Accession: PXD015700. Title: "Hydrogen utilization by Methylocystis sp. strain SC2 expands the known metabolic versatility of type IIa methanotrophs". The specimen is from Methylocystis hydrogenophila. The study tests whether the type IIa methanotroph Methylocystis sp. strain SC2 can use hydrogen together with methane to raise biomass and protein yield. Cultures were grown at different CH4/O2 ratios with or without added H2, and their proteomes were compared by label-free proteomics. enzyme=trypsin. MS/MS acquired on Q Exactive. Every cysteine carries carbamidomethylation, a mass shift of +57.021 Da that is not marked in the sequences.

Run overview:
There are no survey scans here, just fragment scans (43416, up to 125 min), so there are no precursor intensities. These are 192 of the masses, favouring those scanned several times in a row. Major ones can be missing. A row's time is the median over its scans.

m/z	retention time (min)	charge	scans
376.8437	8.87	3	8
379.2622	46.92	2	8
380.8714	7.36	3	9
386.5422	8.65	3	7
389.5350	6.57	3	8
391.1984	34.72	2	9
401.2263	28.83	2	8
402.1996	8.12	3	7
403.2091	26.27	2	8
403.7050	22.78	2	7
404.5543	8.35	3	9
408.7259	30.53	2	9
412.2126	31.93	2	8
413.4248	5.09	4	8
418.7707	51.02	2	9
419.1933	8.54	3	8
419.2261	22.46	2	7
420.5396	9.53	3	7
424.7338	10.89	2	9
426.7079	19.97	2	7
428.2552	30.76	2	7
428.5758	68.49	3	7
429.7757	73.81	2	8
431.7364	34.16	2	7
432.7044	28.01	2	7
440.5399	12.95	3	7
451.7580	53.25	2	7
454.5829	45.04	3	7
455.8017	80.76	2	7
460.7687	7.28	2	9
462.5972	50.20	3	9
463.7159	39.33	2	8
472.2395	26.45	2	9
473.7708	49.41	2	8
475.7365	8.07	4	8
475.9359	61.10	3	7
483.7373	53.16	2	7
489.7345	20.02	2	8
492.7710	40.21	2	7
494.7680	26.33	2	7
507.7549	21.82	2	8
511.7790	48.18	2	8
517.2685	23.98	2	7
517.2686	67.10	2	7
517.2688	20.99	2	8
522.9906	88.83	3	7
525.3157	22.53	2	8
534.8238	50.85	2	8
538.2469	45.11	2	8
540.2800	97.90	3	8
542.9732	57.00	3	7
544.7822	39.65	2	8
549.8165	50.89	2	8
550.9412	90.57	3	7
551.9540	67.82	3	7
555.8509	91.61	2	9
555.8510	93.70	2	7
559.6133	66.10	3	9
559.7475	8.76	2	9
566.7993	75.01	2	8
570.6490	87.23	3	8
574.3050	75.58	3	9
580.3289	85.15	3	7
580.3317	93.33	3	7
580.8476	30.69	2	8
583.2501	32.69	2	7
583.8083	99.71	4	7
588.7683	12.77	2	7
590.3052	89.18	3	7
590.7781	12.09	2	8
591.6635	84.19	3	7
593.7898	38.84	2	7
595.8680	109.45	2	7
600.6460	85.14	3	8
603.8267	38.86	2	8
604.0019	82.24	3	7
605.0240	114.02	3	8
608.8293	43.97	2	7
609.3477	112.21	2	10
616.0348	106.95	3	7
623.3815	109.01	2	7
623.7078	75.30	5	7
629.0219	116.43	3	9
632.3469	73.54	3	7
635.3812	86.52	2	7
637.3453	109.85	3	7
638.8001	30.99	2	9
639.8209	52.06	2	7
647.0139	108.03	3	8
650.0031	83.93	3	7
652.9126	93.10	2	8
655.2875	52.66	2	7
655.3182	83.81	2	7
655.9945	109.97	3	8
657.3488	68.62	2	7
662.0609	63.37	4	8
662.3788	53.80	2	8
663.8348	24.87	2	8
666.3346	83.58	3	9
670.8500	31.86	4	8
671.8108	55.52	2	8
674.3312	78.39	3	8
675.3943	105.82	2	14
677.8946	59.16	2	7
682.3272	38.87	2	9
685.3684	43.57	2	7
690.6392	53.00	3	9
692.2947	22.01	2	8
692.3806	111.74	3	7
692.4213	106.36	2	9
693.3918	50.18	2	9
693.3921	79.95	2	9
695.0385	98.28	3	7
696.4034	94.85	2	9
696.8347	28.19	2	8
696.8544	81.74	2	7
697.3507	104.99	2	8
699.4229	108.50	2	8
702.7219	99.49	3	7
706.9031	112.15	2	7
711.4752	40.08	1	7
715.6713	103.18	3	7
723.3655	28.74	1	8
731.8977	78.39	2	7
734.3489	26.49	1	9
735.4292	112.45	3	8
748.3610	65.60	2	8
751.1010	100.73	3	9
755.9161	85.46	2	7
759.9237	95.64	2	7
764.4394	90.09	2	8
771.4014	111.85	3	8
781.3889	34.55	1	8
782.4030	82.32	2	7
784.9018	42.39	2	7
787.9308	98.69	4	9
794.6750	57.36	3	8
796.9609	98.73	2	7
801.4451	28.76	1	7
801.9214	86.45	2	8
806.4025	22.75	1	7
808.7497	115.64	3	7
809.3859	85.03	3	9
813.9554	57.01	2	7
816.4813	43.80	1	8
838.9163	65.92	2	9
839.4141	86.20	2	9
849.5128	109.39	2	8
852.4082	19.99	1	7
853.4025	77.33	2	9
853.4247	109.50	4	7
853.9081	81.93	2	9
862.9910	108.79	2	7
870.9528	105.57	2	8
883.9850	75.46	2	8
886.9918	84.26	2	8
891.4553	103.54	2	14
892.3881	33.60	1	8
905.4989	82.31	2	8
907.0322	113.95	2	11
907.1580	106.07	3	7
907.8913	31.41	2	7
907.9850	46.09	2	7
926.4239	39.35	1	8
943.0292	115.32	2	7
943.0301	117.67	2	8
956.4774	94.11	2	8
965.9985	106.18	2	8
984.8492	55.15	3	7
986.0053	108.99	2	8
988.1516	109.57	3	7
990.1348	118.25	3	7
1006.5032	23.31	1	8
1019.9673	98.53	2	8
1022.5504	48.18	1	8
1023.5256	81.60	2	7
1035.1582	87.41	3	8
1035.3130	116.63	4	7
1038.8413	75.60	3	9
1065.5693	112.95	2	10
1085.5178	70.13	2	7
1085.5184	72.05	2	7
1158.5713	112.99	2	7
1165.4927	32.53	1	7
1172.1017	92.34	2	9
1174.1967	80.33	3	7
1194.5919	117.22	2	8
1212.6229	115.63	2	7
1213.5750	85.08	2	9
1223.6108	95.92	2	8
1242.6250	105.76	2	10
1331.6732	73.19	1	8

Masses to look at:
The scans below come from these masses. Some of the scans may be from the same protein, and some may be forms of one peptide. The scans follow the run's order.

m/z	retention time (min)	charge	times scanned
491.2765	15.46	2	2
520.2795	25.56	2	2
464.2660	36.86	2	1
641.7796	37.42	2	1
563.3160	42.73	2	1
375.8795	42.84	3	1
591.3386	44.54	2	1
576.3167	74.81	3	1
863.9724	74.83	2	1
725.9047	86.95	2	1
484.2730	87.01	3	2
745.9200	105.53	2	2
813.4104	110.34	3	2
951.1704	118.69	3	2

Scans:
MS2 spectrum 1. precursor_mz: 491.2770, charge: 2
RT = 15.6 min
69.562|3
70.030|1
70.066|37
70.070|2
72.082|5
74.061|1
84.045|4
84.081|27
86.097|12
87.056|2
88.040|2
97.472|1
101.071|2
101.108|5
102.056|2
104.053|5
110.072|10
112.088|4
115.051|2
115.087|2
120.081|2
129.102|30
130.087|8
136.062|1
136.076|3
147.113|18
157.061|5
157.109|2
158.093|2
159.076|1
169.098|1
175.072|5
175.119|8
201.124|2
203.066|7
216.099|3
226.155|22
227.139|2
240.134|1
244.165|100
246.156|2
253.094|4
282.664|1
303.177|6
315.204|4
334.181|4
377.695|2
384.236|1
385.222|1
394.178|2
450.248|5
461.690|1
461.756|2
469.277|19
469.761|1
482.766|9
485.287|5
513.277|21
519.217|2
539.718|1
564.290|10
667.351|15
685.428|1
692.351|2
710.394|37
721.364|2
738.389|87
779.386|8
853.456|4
Top hit: RLNEPGAPK
Match confidence: 0.99
From: Ribonuclease J (EHO51_00600, A0A3G8M2K1, Methylocystis rosea)
Explained peaks: y2 = 244.165, b7 = 738.389, immonium P = 70.066, a7 = 710.394, y1-H2O = 129.102, immonium K-NH3 = 84.081, y2-H2O = 226.155, b4 = 513.277, y5 = 469.277, y1 = 147.113, b6 = 667.351, immonium L/I = 86.097, prec-NH3^2+ = 482.766, y1-NH3 = 130.087, immonium K = 101.108, a4 = 485.287, immonium E-H2O = 84.045, immonium R-NH3 = 112.088, y3 = 315.204, b6^2+ = 334.181, b7-NH3 = 721.364, y2-NH3 = 227.139, immonium N = 87.056, immonium E = 102.056, internal AP = 169.098, b3 = 384.236

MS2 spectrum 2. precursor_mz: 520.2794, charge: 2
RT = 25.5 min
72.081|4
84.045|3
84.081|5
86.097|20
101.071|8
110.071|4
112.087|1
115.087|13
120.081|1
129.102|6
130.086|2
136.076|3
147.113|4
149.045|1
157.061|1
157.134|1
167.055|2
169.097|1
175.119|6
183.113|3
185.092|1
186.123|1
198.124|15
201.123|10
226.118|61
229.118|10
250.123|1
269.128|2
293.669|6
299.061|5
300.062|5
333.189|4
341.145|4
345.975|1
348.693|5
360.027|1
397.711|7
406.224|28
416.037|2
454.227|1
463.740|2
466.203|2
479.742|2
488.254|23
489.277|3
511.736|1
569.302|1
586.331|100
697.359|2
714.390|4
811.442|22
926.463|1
Top hit: IDPQPGVGTR
Match confidence: 0.99
From: Ribonuclease J (EHO51_00600, A0A3G8M2K1, Methylocystis rosea)
Explained peaks: y6 = 586.331, internal PQ = 226.118, y8^2+ = 406.224, y8 = 811.442, immonium L/I = 86.097, internal PQ-CO = 198.124, a2 = 201.123, b2 = 229.118, immonium Q = 101.071, y8-NH3^2+ = 397.711, y1 = 175.119, y6^2+ = 293.669, y7-H2O^2+ = 348.693, y3 = 333.189, immonium V = 72.081, y7 = 714.390, internal DPQ = 341.145, immonium Q-NH3 = 84.045, y5 = 489.277, y9^2+ = 463.740, y7-NH3 = 697.359, y9 = 926.463, b4 = 454.227, immonium R-NH3 = 112.087, y6-NH3 = 569.302

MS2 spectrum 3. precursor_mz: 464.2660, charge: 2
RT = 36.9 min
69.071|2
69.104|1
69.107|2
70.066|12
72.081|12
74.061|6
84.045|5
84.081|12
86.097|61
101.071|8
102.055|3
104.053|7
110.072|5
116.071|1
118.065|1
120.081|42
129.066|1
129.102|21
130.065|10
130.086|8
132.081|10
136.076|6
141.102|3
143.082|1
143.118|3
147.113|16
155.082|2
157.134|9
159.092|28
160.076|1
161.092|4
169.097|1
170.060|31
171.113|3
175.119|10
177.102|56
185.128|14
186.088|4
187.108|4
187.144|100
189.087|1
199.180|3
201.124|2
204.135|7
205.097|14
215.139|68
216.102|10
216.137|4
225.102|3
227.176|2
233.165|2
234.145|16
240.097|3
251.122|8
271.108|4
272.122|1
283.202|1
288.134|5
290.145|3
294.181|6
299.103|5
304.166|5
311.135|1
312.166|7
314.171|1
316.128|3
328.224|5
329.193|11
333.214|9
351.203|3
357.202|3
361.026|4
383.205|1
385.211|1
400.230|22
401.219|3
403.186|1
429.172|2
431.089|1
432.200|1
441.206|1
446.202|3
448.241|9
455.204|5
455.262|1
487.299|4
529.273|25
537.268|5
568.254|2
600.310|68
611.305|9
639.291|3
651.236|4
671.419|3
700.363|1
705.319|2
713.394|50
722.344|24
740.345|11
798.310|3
Top hit: TLIAEAPGR
Match confidence: 0.99
From: Ribonuclease J (EHO51_00600, A0A3G8M2K1, Methylocystis rosea)
Explained peaks: a2 = 187.144, b2 = 215.139, y6 = 600.310, immonium L/I = 86.097, y7 = 713.394, y5 = 529.273, y4 = 400.230, internal IA = 185.128, immonium P = 70.066, y3 = 329.193, y1 = 175.119, internal IA-CO = 157.134, y3-NH3 = 312.166, a1 = 74.061, b3 = 328.224, immonium E-H2O = 84.045, immonium E = 102.055, internal LI-CO = 199.180, internal AP-CO = 141.102, y7^2+ = 357.202, internal LI = 227.176, internal PG = 155.082, internal IAEA = 385.211, internal AP = 169.097, internal AEA = 272.122, internal IAE = 314.171, prec-H2O^2+ = 455.262, y4-NH3 = 383.205
Probable second peptide in the scan: WEYDVSK [z=2] - y1 = 147.113, y2 = 234.145, b2 = 316.128, y3 = 333.214, y4 = 448.241, y5 = 611.305, y6 = 740.345

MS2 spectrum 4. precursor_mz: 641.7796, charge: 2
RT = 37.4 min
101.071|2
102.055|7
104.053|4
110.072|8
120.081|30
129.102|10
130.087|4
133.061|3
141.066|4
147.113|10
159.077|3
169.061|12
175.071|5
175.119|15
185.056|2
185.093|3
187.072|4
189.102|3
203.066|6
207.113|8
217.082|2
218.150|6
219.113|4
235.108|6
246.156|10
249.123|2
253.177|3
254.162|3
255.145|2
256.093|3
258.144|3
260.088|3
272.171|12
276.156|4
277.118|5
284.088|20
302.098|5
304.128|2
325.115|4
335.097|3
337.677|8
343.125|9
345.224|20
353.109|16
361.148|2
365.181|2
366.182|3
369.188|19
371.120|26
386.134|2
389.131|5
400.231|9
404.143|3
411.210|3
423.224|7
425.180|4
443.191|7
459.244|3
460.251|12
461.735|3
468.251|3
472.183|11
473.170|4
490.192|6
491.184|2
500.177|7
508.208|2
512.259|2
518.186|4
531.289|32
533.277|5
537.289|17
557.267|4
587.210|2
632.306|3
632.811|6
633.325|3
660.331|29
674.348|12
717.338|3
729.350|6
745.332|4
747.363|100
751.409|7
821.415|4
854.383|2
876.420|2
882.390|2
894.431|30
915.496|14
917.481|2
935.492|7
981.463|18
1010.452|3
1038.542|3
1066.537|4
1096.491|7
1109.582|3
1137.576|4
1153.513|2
Top hit: EGDSFSEADVAR
Match confidence: 0.99
From: Ribonuclease J (EHO51_00600, A0A3G8M2K1, Methylocystis rosea)
Explained peaks: y7 = 747.363, y5 = 531.289, y8 = 894.431, immonium F = 120.081, y6 = 660.331, b4-H2O = 371.120, b3-H2O = 284.088, y3 = 345.224, y9 = 981.463, y1 = 175.119, b2-H2O = 169.061, y4 = 460.251, y2 = 246.156, internal SF-CO = 207.113, y10 = 1096.491, a1 = 102.055, internal SF = 235.108, y7-H2O = 729.350, internal DS = 203.066, b3 = 302.098, internal DS-CO = 175.071, b4 = 389.131, b2 = 187.072, b5-H2O = 518.186, a2 = 159.077, internal GDS = 260.088, internal SE = 217.082, y8-H2O = 876.420, y7-H2O^2+ = 365.181, y11 = 1153.513, internal DS-H2O = 185.056
Probable second peptide in the scan: RPDPLTAPSMAK [z=2] - y1 = 147.113, y2 = 218.150, b2 = 254.162, b3 = 369.188, y5 = 533.277, b7 = 751.409, y9 = 915.496, b9 = 935.492, b10 = 1066.537, b11 = 1137.576

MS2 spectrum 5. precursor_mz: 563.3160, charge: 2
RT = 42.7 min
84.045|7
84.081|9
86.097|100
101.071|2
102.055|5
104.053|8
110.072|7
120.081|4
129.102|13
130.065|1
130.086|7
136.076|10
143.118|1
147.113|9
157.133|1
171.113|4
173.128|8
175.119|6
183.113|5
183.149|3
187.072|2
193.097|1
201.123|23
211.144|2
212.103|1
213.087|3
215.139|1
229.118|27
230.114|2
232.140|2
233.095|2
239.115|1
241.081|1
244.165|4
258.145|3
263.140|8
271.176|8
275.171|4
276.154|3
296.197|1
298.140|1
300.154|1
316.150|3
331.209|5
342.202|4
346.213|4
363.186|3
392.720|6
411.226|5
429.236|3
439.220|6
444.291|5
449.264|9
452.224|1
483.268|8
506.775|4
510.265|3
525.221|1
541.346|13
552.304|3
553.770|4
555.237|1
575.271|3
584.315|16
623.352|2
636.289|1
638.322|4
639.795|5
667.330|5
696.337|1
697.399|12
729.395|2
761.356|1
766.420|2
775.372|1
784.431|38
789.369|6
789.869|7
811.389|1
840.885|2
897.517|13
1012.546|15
Top hit: IDISLTHAGAK
Match confidence: 0.99
From: Ribonuclease J (EHO51_00600, A0A3G8M2K1, Methylocystis rosea)
Explained peaks: immonium L/I = 86.097, y8 = 784.431, b2 = 229.118, a2 = 201.123, y6 = 584.315, y10 = 1012.546, y1-H2O = 129.102, y9 = 897.517, y7 = 697.399, immonium K-NH3 = 84.081, y1 = 147.113, y9^2+ = 449.264, y5 = 483.268, immonium H = 110.072, y1-NH3 = 130.086, y8^2+ = 392.720, b4-H2O = 411.226, y10^2+ = 506.775, y4 = 346.213, b3 = 342.202, y3 = 275.171, internal DIS = 316.150, y3-NH3 = 258.145, b4 = 429.236, y8-H2O = 766.420, internal TH = 239.115, internal LT = 215.139, internal DIS-H2O = 298.140

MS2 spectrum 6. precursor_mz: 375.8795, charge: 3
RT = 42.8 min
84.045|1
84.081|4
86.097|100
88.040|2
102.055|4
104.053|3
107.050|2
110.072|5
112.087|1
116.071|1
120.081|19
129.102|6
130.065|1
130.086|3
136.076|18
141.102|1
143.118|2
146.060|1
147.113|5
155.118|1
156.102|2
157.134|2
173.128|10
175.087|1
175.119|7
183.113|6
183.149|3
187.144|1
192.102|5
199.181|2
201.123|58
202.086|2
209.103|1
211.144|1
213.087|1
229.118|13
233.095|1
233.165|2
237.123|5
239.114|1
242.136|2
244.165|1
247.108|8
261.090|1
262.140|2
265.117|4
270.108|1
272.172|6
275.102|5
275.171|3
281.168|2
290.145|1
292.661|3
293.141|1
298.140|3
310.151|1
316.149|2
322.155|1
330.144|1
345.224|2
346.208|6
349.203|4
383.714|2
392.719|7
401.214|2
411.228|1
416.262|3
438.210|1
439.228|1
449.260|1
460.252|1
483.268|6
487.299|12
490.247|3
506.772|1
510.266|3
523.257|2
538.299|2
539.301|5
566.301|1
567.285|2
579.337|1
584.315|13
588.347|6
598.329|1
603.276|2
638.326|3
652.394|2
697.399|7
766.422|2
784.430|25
Same neutral mass as scan 5, in a different charge state and at about the same time. Shared peaks include scan 5's y4, y5, y6, y7, y8, y8^2+, y9^2+ and y10^2+.
Top hit: IDISLTHAGAK
Match confidence: 0.99
From: Ribonuclease J (EHO51_00600, A0A3G8M2K1, Methylocystis rosea)
Explained peaks: immonium L/I = 86.097, a2 = 201.123, y8 = 784.430, b2 = 229.118, y6 = 584.315, y8^2+ = 392.719, y7 = 697.399, y1-H2O = 129.102, y5 = 483.268, y4 = 346.208, y1 = 147.113, immonium H = 110.072, immonium K-NH3 = 84.081, y7^2+ = 349.203, y1-NH3 = 130.086, internal DIS-H2O = 298.140, y3 = 275.171, y6^2+ = 292.661, internal DIS = 316.149, y8-H2O^2+ = 383.714, y8-H2O = 766.422, y6-NH3 = 567.285, immonium D = 88.040, y5^2+ = 242.136, y9^2+ = 449.260, internal SLTH = 439.228, internal HA = 209.103, y10^2+ = 506.772, b4-H2O = 411.228, y6-H2O = 566.301, internal THA = 310.151, internal TH = 239.114

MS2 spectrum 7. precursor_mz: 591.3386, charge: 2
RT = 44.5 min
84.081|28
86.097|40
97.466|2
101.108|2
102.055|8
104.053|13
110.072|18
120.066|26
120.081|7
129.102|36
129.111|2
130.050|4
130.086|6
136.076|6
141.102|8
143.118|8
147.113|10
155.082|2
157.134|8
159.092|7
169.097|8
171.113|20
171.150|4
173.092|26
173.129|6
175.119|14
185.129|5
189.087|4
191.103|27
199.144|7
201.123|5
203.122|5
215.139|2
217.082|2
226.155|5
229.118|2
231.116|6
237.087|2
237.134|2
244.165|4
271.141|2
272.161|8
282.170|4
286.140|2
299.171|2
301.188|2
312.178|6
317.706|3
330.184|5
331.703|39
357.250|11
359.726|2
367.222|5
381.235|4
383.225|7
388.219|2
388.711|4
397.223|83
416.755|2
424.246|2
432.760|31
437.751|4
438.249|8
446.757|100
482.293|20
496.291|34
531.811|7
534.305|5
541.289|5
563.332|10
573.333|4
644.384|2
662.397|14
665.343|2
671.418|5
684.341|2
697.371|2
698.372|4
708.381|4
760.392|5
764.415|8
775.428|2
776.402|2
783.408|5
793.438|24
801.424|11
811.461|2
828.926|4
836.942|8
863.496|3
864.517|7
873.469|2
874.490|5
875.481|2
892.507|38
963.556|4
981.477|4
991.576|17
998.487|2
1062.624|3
Top hit: KPTVHVMVVAT
Match confidence: 0.99
From: Ribonuclease J (EHO51_00600, A0A3G8M2K1, Methylocystis rosea)
Explained peaks: b8^2+ = 446.757, b7^2+ = 397.223, b6^2+ = 331.703, b8 = 892.507, b9^2+ = 496.291, immonium K-NH3 = 84.081, y2 = 191.103, y2-H2O = 173.092, y1 = 120.066, b7 = 793.438, internal VA = 171.113, immonium H = 110.072, b9 = 991.576, b6 = 662.397, immonium M = 104.053, b5 = 563.332, y3-H2O = 272.161, y1-H2O = 102.055, internal VA-CO = 143.118, a8 = 864.517, b10^2+ = 531.811, internal VV = 199.144, internal VM = 231.116, internal TV-CO = 173.129, b2 = 226.155, internal TV = 201.123, b8-H2O = 874.490, internal VM-CO = 203.122, internal VMV = 330.184, internal PTVHV = 534.305, b5^2+ = 282.170, b7-NH3^2+ = 388.711, b8-H2O^2+ = 437.751, internal VV-CO = 171.150, internal VH = 237.134, b7-H2O^2+ = 388.219, b8-NH3 = 875.481, b6-H2O = 644.384, internal PTVHVM = 665.343, b7-H2O = 775.428, a1 = 101.108

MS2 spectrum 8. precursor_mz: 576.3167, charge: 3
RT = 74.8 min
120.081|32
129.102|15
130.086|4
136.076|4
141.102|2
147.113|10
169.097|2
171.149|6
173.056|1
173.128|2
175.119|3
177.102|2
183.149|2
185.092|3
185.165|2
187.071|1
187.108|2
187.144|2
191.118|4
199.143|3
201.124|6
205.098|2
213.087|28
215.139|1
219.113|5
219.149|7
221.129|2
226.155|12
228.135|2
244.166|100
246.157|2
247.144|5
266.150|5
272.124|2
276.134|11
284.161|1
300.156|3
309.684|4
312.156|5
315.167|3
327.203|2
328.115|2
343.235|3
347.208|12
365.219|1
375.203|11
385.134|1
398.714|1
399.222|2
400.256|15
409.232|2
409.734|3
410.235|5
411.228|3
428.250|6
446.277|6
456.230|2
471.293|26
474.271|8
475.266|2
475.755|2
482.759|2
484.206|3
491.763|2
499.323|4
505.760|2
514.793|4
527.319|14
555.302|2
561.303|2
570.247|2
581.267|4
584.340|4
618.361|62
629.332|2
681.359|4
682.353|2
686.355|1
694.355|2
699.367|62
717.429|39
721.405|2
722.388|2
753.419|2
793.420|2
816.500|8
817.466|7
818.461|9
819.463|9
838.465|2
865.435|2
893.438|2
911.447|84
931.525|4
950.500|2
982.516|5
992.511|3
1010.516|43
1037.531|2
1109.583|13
Top hit: KGELVGDPDVVFAGVPK
Match confidence: 0.99
From: Ribonuclease J (EHO51_00600, A0A3G8M2K1, Methylocystis rosea)
Explained peaks: y2 = 244.166, b9 = 911.447, y6 = 618.361, b7 = 699.367, b10 = 1010.516, y7 = 717.429, immonium F = 120.081, internal DP = 213.087, y5 = 471.293, y1-H2O = 129.102, y4 = 400.256, b5 = 527.319, b11 = 1109.583, y2-H2O = 226.155, internal VFAG = 375.203, internal FAG = 276.134, y1 = 147.113, y8 = 816.500, internal VF-CO = 219.149, b4 = 428.250, internal VV-CO = 171.149, internal FA = 219.113, internal PDV = 312.156, internal VF = 247.144, a10 = 982.516, y6^2+ = 309.684, y9 = 931.525, b6 = 584.340, a5 = 499.323, internal FA-CO = 191.118, b7-H2O = 681.359, y1-NH3 = 130.086, y10^2+ = 514.793, internal DP-CO = 185.092, internal VV = 199.143, y3 = 343.235, b4-NH3 = 411.228, b3 = 315.167, internal GEL = 300.156, b10-H2O = 992.511, b9^2+ = 456.230, internal DPD = 328.115, b9-H2O = 893.438, internal GELV = 399.222, b10^2+ = 505.760, b2-NH3 = 169.097, internal PDVVFA = 629.332, internal VGD = 272.124, internal AGV = 228.135, internal GD = 173.056, b6-NH3^2+ = 284.161, internal GE = 187.071, internal GDPD = 385.134, b8^2+ = 398.714

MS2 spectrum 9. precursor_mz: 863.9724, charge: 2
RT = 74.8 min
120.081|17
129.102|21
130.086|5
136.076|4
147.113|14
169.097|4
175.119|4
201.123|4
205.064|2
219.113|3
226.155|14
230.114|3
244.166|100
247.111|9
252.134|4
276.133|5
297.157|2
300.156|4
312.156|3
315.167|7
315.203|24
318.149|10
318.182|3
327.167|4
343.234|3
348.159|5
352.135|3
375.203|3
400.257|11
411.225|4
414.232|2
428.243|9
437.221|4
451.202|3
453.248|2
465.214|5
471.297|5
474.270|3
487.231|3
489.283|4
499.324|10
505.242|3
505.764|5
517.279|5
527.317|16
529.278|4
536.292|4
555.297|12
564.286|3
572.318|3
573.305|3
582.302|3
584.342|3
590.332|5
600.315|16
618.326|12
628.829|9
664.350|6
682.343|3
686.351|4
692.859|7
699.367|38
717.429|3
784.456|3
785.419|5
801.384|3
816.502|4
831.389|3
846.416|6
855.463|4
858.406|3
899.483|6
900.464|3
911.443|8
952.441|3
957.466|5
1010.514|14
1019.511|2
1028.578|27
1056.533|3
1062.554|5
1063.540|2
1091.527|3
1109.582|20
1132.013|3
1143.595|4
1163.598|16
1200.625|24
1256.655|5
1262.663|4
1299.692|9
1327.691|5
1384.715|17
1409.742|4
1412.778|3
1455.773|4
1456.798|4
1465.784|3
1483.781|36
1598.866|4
Same neutral mass as scan 8, in a different charge state and at about the same time. Shared peaks include scan 8's b11, y1, y2, y3, y4, y5, y7 and y8.
Top hit: KGELVGDPDVVFAGVPK
Match confidence: 0.99
From: Ribonuclease J (EHO51_00600, A0A3G8M2K1, Methylocystis rosea)
Explained peaks: y2 = 244.166, b7 = 699.367, b15 = 1483.781, y10 = 1028.578, y12 = 1200.625, y1-H2O = 129.102, b11 = 1109.582, b14 = 1384.715, immonium F = 120.081, b5 = 527.317, y2-H2O = 226.155, y1 = 147.113, b10 = 1010.514, b11^2+ = 555.297, y4 = 400.257, a5 = 499.324, y13 = 1299.692, b12^2+ = 628.829, b9 = 911.443, b3 = 315.167, b14^2+ = 692.859, b13^2+ = 664.350, internal FAG = 276.133, y5 = 471.297, b13 = 1327.691, y1-NH3 = 130.086, b10^2+ = 505.764, b12 = 1256.655, b4-NH3 = 411.225, prec-NH3^2+ = 855.463, b2-NH3 = 169.097, y8 = 816.502, y11 = 1143.595, internal GEL = 300.156, y7 = 717.429, internal PDV = 312.156, y14 = 1412.778, b6 = 584.342, internal FA = 219.113, internal VFA = 318.182, b15-H2O = 1465.784, internal VFAG = 375.203, y3 = 343.234, b7-NH3 = 682.343, b3-H2O = 297.157

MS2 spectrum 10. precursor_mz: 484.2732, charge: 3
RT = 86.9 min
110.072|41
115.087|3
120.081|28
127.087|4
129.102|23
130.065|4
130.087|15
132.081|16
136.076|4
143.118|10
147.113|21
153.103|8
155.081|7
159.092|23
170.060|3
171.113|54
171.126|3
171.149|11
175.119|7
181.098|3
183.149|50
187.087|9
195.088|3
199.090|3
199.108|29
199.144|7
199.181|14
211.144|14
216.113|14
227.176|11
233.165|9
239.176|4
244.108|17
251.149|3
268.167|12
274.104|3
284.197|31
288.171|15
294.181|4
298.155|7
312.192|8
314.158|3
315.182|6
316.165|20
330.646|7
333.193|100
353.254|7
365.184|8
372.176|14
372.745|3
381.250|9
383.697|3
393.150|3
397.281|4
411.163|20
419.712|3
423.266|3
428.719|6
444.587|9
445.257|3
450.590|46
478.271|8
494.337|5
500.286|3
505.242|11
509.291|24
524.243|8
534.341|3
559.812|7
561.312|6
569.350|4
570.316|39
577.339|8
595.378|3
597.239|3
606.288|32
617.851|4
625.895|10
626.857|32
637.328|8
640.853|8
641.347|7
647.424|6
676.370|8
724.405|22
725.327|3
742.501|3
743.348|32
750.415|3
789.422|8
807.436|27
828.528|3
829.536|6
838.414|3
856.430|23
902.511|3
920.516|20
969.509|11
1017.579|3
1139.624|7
Top hit: TPLGLLLHTGDWK
Match confidence: 0.99
From: Ribonuclease J (EHO51_00600, A0A3G8M2K1, Methylocystis rosea)
Explained peaks: y2 = 333.193, a2 = 171.113, internal PL-CO = 183.149, y12^3+ = 450.590, immonium H = 110.072, y10^2+ = 570.316, y6 = 743.348, y5 = 606.288, y11^2+ = 626.857, a3 = 284.197, b2 = 199.108, y1-H2O = 129.102, immonium W = 159.092, y7 = 856.430, y1 = 147.113, internal HTGD = 411.163, y2-NH3 = 316.165, y1-NH3 = 130.087, internal LL-CO = 199.181, y6^2+ = 372.176, internal PL = 211.144, internal PLG = 268.167, y8 = 969.509, internal LL = 227.176, y4 = 505.242, internal PLGL = 381.250, b3 = 312.192, prec-H2O^3+ = 478.271, y10 = 1139.624, b11^2+ = 559.812, y2-H2O = 315.182, y7^2+ = 428.719, y10-H2O^2+ = 561.312, internal PLGLL = 494.337, internal LGLL = 397.281, y11-H2O^2+ = 617.851, b3-H2O = 294.181, b6 = 595.378, b2-H2O = 181.098, b8^2+ = 423.266, internal TGD = 274.104, y7-H2O = 838.414, y7-H2O^2+ = 419.712, internal LH = 251.149

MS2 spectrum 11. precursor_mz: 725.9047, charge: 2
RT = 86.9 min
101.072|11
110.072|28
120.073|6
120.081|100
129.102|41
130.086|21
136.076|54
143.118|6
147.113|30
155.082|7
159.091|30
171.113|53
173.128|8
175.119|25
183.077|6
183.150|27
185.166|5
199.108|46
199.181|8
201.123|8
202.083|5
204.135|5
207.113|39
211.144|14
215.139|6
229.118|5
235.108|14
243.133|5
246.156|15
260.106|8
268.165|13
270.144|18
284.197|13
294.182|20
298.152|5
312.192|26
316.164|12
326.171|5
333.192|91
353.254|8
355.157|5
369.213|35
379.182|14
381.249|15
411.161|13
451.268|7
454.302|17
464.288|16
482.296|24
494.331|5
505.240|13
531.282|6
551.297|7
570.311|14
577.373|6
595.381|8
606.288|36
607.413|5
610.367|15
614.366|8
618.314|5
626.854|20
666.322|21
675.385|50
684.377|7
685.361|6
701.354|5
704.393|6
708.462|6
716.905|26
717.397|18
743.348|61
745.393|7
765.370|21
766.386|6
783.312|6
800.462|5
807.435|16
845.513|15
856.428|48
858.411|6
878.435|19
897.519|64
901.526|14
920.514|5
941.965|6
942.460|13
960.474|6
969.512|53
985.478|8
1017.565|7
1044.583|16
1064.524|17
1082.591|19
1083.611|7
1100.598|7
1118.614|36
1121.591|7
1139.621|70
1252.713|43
The same neutral mass as scan 10, in a different charge state and at about the same time. Shared peaks include that scan's y4, y5, y6, y7, y8, y10, y10^2+ and y11^2+.
Top hit: TPLGLLLHTGDWK
Match confidence: 0.99
From: Ribonuclease J (EHO51_00600, A0A3G8M2K1, Methylocystis rosea)
Explained peaks: y2 = 333.192, y10 = 1139.621, y6 = 743.348, a2 = 171.113, y8 = 969.512, y12^2+ = 675.385, y7 = 856.428, b2 = 199.108, y11 = 1252.713, y1-H2O = 129.102, b11 = 1118.614, y5 = 606.288, b4 = 369.213, immonium W = 159.091, y1 = 147.113, immonium H = 110.072, internal PL-CO = 183.150, prec-H2O^2+ = 716.905, b3 = 312.192, b5 = 482.296, y1-NH3 = 130.086, y11^2+ = 626.854, b3-H2O = 294.182, y9 = 1082.591, prec-NH3^2+ = 717.397, a5 = 454.302, b5-H2O = 464.288, internal PLGL = 381.249, b8 = 845.513, internal PL = 211.144, y10^2+ = 570.311, a3 = 284.197, internal HTGD = 411.161, internal PLG = 268.165, y4 = 505.240, y2-NH3 = 316.164, b6 = 595.381, b11-H2O = 1100.598, b7 = 708.462, b6-H2O = 577.373, internal PLGLL = 494.331

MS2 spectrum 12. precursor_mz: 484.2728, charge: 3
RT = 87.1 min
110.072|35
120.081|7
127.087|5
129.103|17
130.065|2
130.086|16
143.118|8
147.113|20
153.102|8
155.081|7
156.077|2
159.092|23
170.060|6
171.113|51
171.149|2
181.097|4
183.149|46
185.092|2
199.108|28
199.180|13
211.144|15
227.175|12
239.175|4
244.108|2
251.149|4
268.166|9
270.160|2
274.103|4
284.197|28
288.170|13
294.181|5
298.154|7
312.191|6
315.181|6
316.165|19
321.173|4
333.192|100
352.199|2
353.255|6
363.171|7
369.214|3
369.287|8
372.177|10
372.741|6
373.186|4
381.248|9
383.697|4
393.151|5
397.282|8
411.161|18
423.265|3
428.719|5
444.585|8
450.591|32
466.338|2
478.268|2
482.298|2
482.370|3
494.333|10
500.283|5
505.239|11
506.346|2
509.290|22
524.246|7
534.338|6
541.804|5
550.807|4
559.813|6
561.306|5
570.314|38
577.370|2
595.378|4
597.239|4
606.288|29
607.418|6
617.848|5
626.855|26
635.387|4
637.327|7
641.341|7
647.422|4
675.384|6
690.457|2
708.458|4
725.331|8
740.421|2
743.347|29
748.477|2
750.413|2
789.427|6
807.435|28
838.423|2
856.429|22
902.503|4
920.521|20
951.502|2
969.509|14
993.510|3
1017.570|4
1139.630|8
The same precursor as scan 10 and at about the same time. Shared peaks include that scan's y6^2+, y7, y7^2+, y8, y10, y10^2+, y11^2+ and y12^3+.
Top hit: TPLGLLLHTGDWK
Match confidence: 0.99
From: Ribonuclease J (EHO51_00600, A0A3G8M2K1, Methylocystis rosea)
Explained peaks: y2 = 333.192, a2 = 171.113, internal PL-CO = 183.149, y10^2+ = 570.314, immonium H = 110.072, y12^3+ = 450.591, y5 = 606.288, y6 = 743.347, a3 = 284.197, b2 = 199.108, y11^2+ = 626.855, immonium W = 159.092, y7 = 856.429, y1 = 147.113, y2-NH3 = 316.165, internal HTGD = 411.161, y1-H2O = 129.103, y1-NH3 = 130.086, internal PL = 211.144, y8 = 969.509, internal LL-CO = 199.180, internal LL = 227.175, y4 = 505.239, y6^2+ = 372.177, internal PLGLL = 494.333, internal PLG = 268.166, internal PLGL = 381.248, y10 = 1139.630, internal LGLL = 397.282, y6-H2O = 725.331, y6-H2O^2+ = 363.171, y12^2+ = 675.384, b3 = 312.191, b11^2+ = 559.813, internal PLGLLL = 607.418, y2-H2O = 315.181, b3-H2O = 294.181, y10-H2O^2+ = 561.306, y9^2+ = 541.804, y7^2+ = 428.719, y11-H2O^2+ = 617.848, internal TGD = 274.103, b7 = 708.458, b6 = 595.378, b11-H2O^2+ = 550.807, internal LH = 251.149, b2-H2O = 181.097, b8^2+ = 423.265, b4 = 369.214, b6-H2O = 577.370, y8-H2O = 951.502, b5 = 482.298, y7-H2O = 838.423, prec-H2O^3+ = 478.268, b7-H2O = 690.457, internal LHT = 352.199

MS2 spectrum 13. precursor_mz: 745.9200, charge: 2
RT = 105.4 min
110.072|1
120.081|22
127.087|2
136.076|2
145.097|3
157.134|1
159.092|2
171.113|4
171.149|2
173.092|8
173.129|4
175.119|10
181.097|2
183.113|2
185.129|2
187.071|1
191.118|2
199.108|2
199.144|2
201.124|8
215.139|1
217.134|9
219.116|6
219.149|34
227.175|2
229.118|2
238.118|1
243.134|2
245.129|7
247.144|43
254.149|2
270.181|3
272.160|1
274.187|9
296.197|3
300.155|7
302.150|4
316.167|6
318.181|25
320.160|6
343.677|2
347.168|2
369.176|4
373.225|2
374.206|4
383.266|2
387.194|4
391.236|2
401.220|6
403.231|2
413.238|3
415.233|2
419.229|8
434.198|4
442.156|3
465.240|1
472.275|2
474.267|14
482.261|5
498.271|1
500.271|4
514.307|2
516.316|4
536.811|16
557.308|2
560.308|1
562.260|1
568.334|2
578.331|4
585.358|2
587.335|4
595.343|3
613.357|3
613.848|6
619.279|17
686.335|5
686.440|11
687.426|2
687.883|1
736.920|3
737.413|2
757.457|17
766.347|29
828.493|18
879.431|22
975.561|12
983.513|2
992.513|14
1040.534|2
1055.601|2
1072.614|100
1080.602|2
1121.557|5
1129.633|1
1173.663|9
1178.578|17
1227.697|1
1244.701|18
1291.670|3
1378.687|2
Top hit: VFATPFAAGLLEVR
Match confidence: 0.99
From: Ribonuclease J (EHO51_00600, A0A3G8M2K1, Methylocystis rosea)
Explained peaks: y10 = 1072.614, b2 = 247.144, a2 = 219.149, b3 = 318.181, immonium F = 120.081, y12 = 1244.701, y8 = 828.493, y7 = 757.457, y10^2+ = 536.811, y9 = 975.561, y1 = 175.119, y11 = 1173.663, internal PF-CO = 217.134, y2 = 274.187, internal EV-CO = 201.124, internal AT = 173.092, b4 = 419.229, internal PF = 245.129, internal FAT = 320.160, internal PFA = 316.167, y12-H2O^2+ = 613.848, b4-H2O = 401.220, internal FAT-H2O = 302.150, y11^2+ = 587.335, internal GL = 171.113, y4 = 516.316, y11-H2O^2+ = 578.331, internal AT-CO = 145.097, internal GLLE = 413.238, prec-H2O^2+ = 736.920, prec-NH3^2+ = 737.413, a4 = 391.236, internal TP-H2O = 181.097, y3 = 403.231, internal PFAAGL = 557.308, internal TP = 199.108, internal EV = 229.118, internal LE = 243.134, internal LL = 227.175, internal LE-CO = 215.139, b5-H2O = 498.271

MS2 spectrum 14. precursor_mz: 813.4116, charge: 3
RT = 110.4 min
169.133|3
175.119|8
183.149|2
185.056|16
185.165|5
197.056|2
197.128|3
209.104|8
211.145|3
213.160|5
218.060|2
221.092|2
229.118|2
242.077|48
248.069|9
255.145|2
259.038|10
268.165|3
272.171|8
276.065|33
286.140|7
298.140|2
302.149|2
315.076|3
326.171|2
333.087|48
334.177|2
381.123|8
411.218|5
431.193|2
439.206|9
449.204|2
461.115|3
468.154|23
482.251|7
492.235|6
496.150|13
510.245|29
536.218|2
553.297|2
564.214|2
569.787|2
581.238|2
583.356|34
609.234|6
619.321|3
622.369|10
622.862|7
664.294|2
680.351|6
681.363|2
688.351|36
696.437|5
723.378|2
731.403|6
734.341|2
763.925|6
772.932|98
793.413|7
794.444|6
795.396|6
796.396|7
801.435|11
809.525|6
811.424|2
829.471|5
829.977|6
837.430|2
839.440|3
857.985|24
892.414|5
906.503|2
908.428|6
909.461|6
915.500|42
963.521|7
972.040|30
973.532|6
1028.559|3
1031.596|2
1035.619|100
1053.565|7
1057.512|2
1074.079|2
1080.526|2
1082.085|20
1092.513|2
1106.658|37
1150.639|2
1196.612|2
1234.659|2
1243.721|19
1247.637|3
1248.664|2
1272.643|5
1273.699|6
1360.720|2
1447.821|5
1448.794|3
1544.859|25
Top hit: DCGYLDGLPGFHAPELLPTLPR
Match confidence: 0.99
From: Ribonuclease J (EHO51_00600, A0A3G8M2K1, Methylocystis rosea)
Explained peaks: y9 = 1035.619, y14^2+ = 772.932, b3 = 333.087, y17^2+ = 915.500, y10 = 1106.658, y5 = 583.356, b2 = 276.065, y18^2+ = 972.040, internal PGFHA = 510.245, y14 = 1544.859, y16^2+ = 857.985, a4 = 468.154, y20^2+ = 1082.085, y11 = 1243.721, b4 = 496.150, internal PGFH = 439.206, a2 = 248.069, y2 = 272.171, y1 = 175.119, internal CGY = 381.123, internal HA = 209.104, y19^2+ = 1053.565, internal LDG = 286.140, y18-NH3^2+ = 963.521, y14-H2O^2+ = 763.925, y7 = 809.525, y15^2+ isotope = 829.977, b5 = 609.234, y6 = 696.437, y15^2+ = 829.471, internal LP = 211.145, b3-H2O = 315.076, internal GLP = 268.165, internal PGF = 302.149, internal LD = 229.118, internal GYLD = 449.204, internal GY = 221.092, a5 = 581.238, internal GYL = 334.177, internal CG = 218.060, internal LP-CO = 183.149, internal APE = 298.140, y2-NH3 = 255.145

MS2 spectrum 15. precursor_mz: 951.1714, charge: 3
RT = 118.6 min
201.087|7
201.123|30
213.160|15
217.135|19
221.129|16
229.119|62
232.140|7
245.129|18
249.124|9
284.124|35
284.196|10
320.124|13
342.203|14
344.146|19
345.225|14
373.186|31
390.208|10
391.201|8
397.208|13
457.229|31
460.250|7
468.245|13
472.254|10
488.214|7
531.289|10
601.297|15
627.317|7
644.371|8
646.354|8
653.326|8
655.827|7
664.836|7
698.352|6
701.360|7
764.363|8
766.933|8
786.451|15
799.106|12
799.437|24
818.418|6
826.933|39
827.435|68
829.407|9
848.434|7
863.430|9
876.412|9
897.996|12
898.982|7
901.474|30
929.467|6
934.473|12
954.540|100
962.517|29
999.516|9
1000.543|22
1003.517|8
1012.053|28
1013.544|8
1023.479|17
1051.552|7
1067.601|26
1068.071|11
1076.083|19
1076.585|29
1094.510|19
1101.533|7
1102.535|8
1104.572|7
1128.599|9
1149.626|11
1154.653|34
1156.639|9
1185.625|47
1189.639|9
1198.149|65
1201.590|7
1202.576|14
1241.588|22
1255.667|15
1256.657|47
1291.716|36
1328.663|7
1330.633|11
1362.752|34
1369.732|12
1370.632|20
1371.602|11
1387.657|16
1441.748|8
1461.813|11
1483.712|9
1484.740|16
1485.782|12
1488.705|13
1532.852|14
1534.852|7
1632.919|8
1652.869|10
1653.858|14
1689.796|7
Top hit: LDLDPFQVEYVAVAHSIPEANALAIR
Match confidence: 0.98
From: Ribonuclease J (EHO51_00600, A0A3G8M2K1, Methylocystis rosea)
Explained peaks: y9 = 954.540, y22^2+ = 1198.149, b2 = 229.119, y12 = 1291.716, y13 = 1362.752, y11 = 1154.653, b4 = 457.229, internal PFQ = 373.186, a2 = 201.123, y18^2+ = 962.517, y20^2+ isotope = 1076.585, y19^2+ = 1012.053, y20^2+ = 1076.083, internal DLD = 344.146, y23^2+ = 1255.667, internal PFQVE = 601.297, y15 = 1532.852, b10-H2O = 1202.576, b3 = 342.203, y17^2+ = 897.996, y25^2+ = 1369.732, y14 = 1461.813, y21^2+ = 1149.626, internal PFQV = 472.254, b7 = 829.407, y22-NH3^2+ = 1189.639, y12^2+ = 646.354, internal PFQVEY = 764.363, y15^2+ = 766.933, internal DPFQ = 488.214, b6 = 701.360

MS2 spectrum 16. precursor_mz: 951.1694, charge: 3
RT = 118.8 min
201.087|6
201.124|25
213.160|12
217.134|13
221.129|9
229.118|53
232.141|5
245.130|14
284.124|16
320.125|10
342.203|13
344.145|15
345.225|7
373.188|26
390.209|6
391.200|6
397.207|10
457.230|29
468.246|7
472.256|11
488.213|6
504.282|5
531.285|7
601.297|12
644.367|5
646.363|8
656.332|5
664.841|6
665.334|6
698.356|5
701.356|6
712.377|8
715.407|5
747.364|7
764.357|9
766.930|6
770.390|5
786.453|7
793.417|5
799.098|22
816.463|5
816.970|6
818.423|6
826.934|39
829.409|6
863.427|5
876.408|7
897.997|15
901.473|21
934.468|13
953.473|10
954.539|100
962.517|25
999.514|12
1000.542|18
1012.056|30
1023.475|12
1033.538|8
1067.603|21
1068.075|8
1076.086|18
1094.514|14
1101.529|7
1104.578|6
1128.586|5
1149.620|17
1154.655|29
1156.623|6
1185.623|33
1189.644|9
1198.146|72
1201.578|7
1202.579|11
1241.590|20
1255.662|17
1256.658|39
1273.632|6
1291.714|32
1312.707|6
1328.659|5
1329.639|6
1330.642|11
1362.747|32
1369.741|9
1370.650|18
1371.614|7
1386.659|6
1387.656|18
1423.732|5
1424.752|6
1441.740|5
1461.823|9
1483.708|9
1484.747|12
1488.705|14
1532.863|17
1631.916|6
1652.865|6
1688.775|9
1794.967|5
Same precursor as scan 15 and at about the same time. The peaks in common include that scan's y15^2+, y17^2+, y18^2+, y19^2+, y20^2+, y21^2+, y22^2+ and y23^2+.
Top hit: LDLDPFQVEYVAVAHSIPEANALAIR
Match confidence: 0.98
From: Ribonuclease J (EHO51_00600, A0A3G8M2K1, Methylocystis rosea)
Explained peaks: y9 = 954.539, y22^2+ = 1198.146, b2 = 229.118, y13 = 1362.747, y12 = 1291.714, y19^2+ = 1012.056, b4 = 457.230, y11 = 1154.655, internal PFQ = 373.188, y18^2+ = 962.517, a2 = 201.124, y20^2+ = 1076.086, y15 = 1532.863, y23^2+ = 1255.662, y21^2+ = 1149.620, y17^2+ = 897.997, internal DLD = 344.145, internal PF = 245.130, internal PF-CO = 217.134, b3 = 342.203, internal PFQVE = 601.297, b10-H2O = 1202.579, internal PFQV = 472.256, y22-NH3^2+ = 1189.644, y14 = 1461.823, y12^2+ = 646.363, internal DPFQ = 488.213, y16 = 1631.916, internal EA = 201.087, b6 = 701.356, b7 = 829.409, y16^2+ isotope = 816.970, y15^2+ = 766.930, y17 = 1794.967, y16^2+ = 816.463

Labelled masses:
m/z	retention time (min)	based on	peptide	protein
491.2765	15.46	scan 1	RLNEPGAPK	Ribonuclease J (A0A3G8M2K1)
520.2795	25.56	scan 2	IDPQPGVGTR	Ribonuclease J (A0A3G8M2K1)
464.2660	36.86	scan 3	TLIAEAPGR	Ribonuclease J (A0A3G8M2K1)
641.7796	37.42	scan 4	EGDSFSEADVAR	Ribonuclease J (A0A3G8M2K1)
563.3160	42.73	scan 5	IDISLTHAGAK	Ribonuclease J (A0A3G8M2K1)
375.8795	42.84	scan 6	IDISLTHAGAK	Ribonuclease J (A0A3G8M2K1)
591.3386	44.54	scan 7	KPTVHVMVVAT	Ribonuclease J (A0A3G8M2K1)
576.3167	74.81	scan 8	KGELVGDPDVVFAGVPK	Ribonuclease J (A0A3G8M2K1)
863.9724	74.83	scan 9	KGELVGDPDVVFAGVPK	Ribonuclease J (A0A3G8M2K1)
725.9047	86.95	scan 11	TPLGLLLHTGDWK	Ribonuclease J (A0A3G8M2K1)
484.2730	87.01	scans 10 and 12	TPLGLLLHTGDWK	Ribonuclease J (A0A3G8M2K1)
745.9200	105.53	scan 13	VFATPFAAGLLEVR	Ribonuclease J (A0A3G8M2K1)
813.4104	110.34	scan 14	DCGYLDGLPGFHAPELLPTLPR	Ribonuclease J (A0A3G8M2K1)
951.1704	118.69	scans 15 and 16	LDLDPFQVEYVAVAHSIPEANALAIR	Ribonuclease J (A0A3G8M2K1)

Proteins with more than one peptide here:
- Scans 1, 2, 3, 4, 5, 6, 7, 8, 9, 10, 11, 12, 13, 14, 15 and 16: 11 peptides of Ribonuclease J (EHO51_00600, A0A3G8M2K1, Methylocystis rosea). These scans cover residues 97-179, 206-217, 221-229, 272-293, 477-493 and 546-556 of its 556 residues.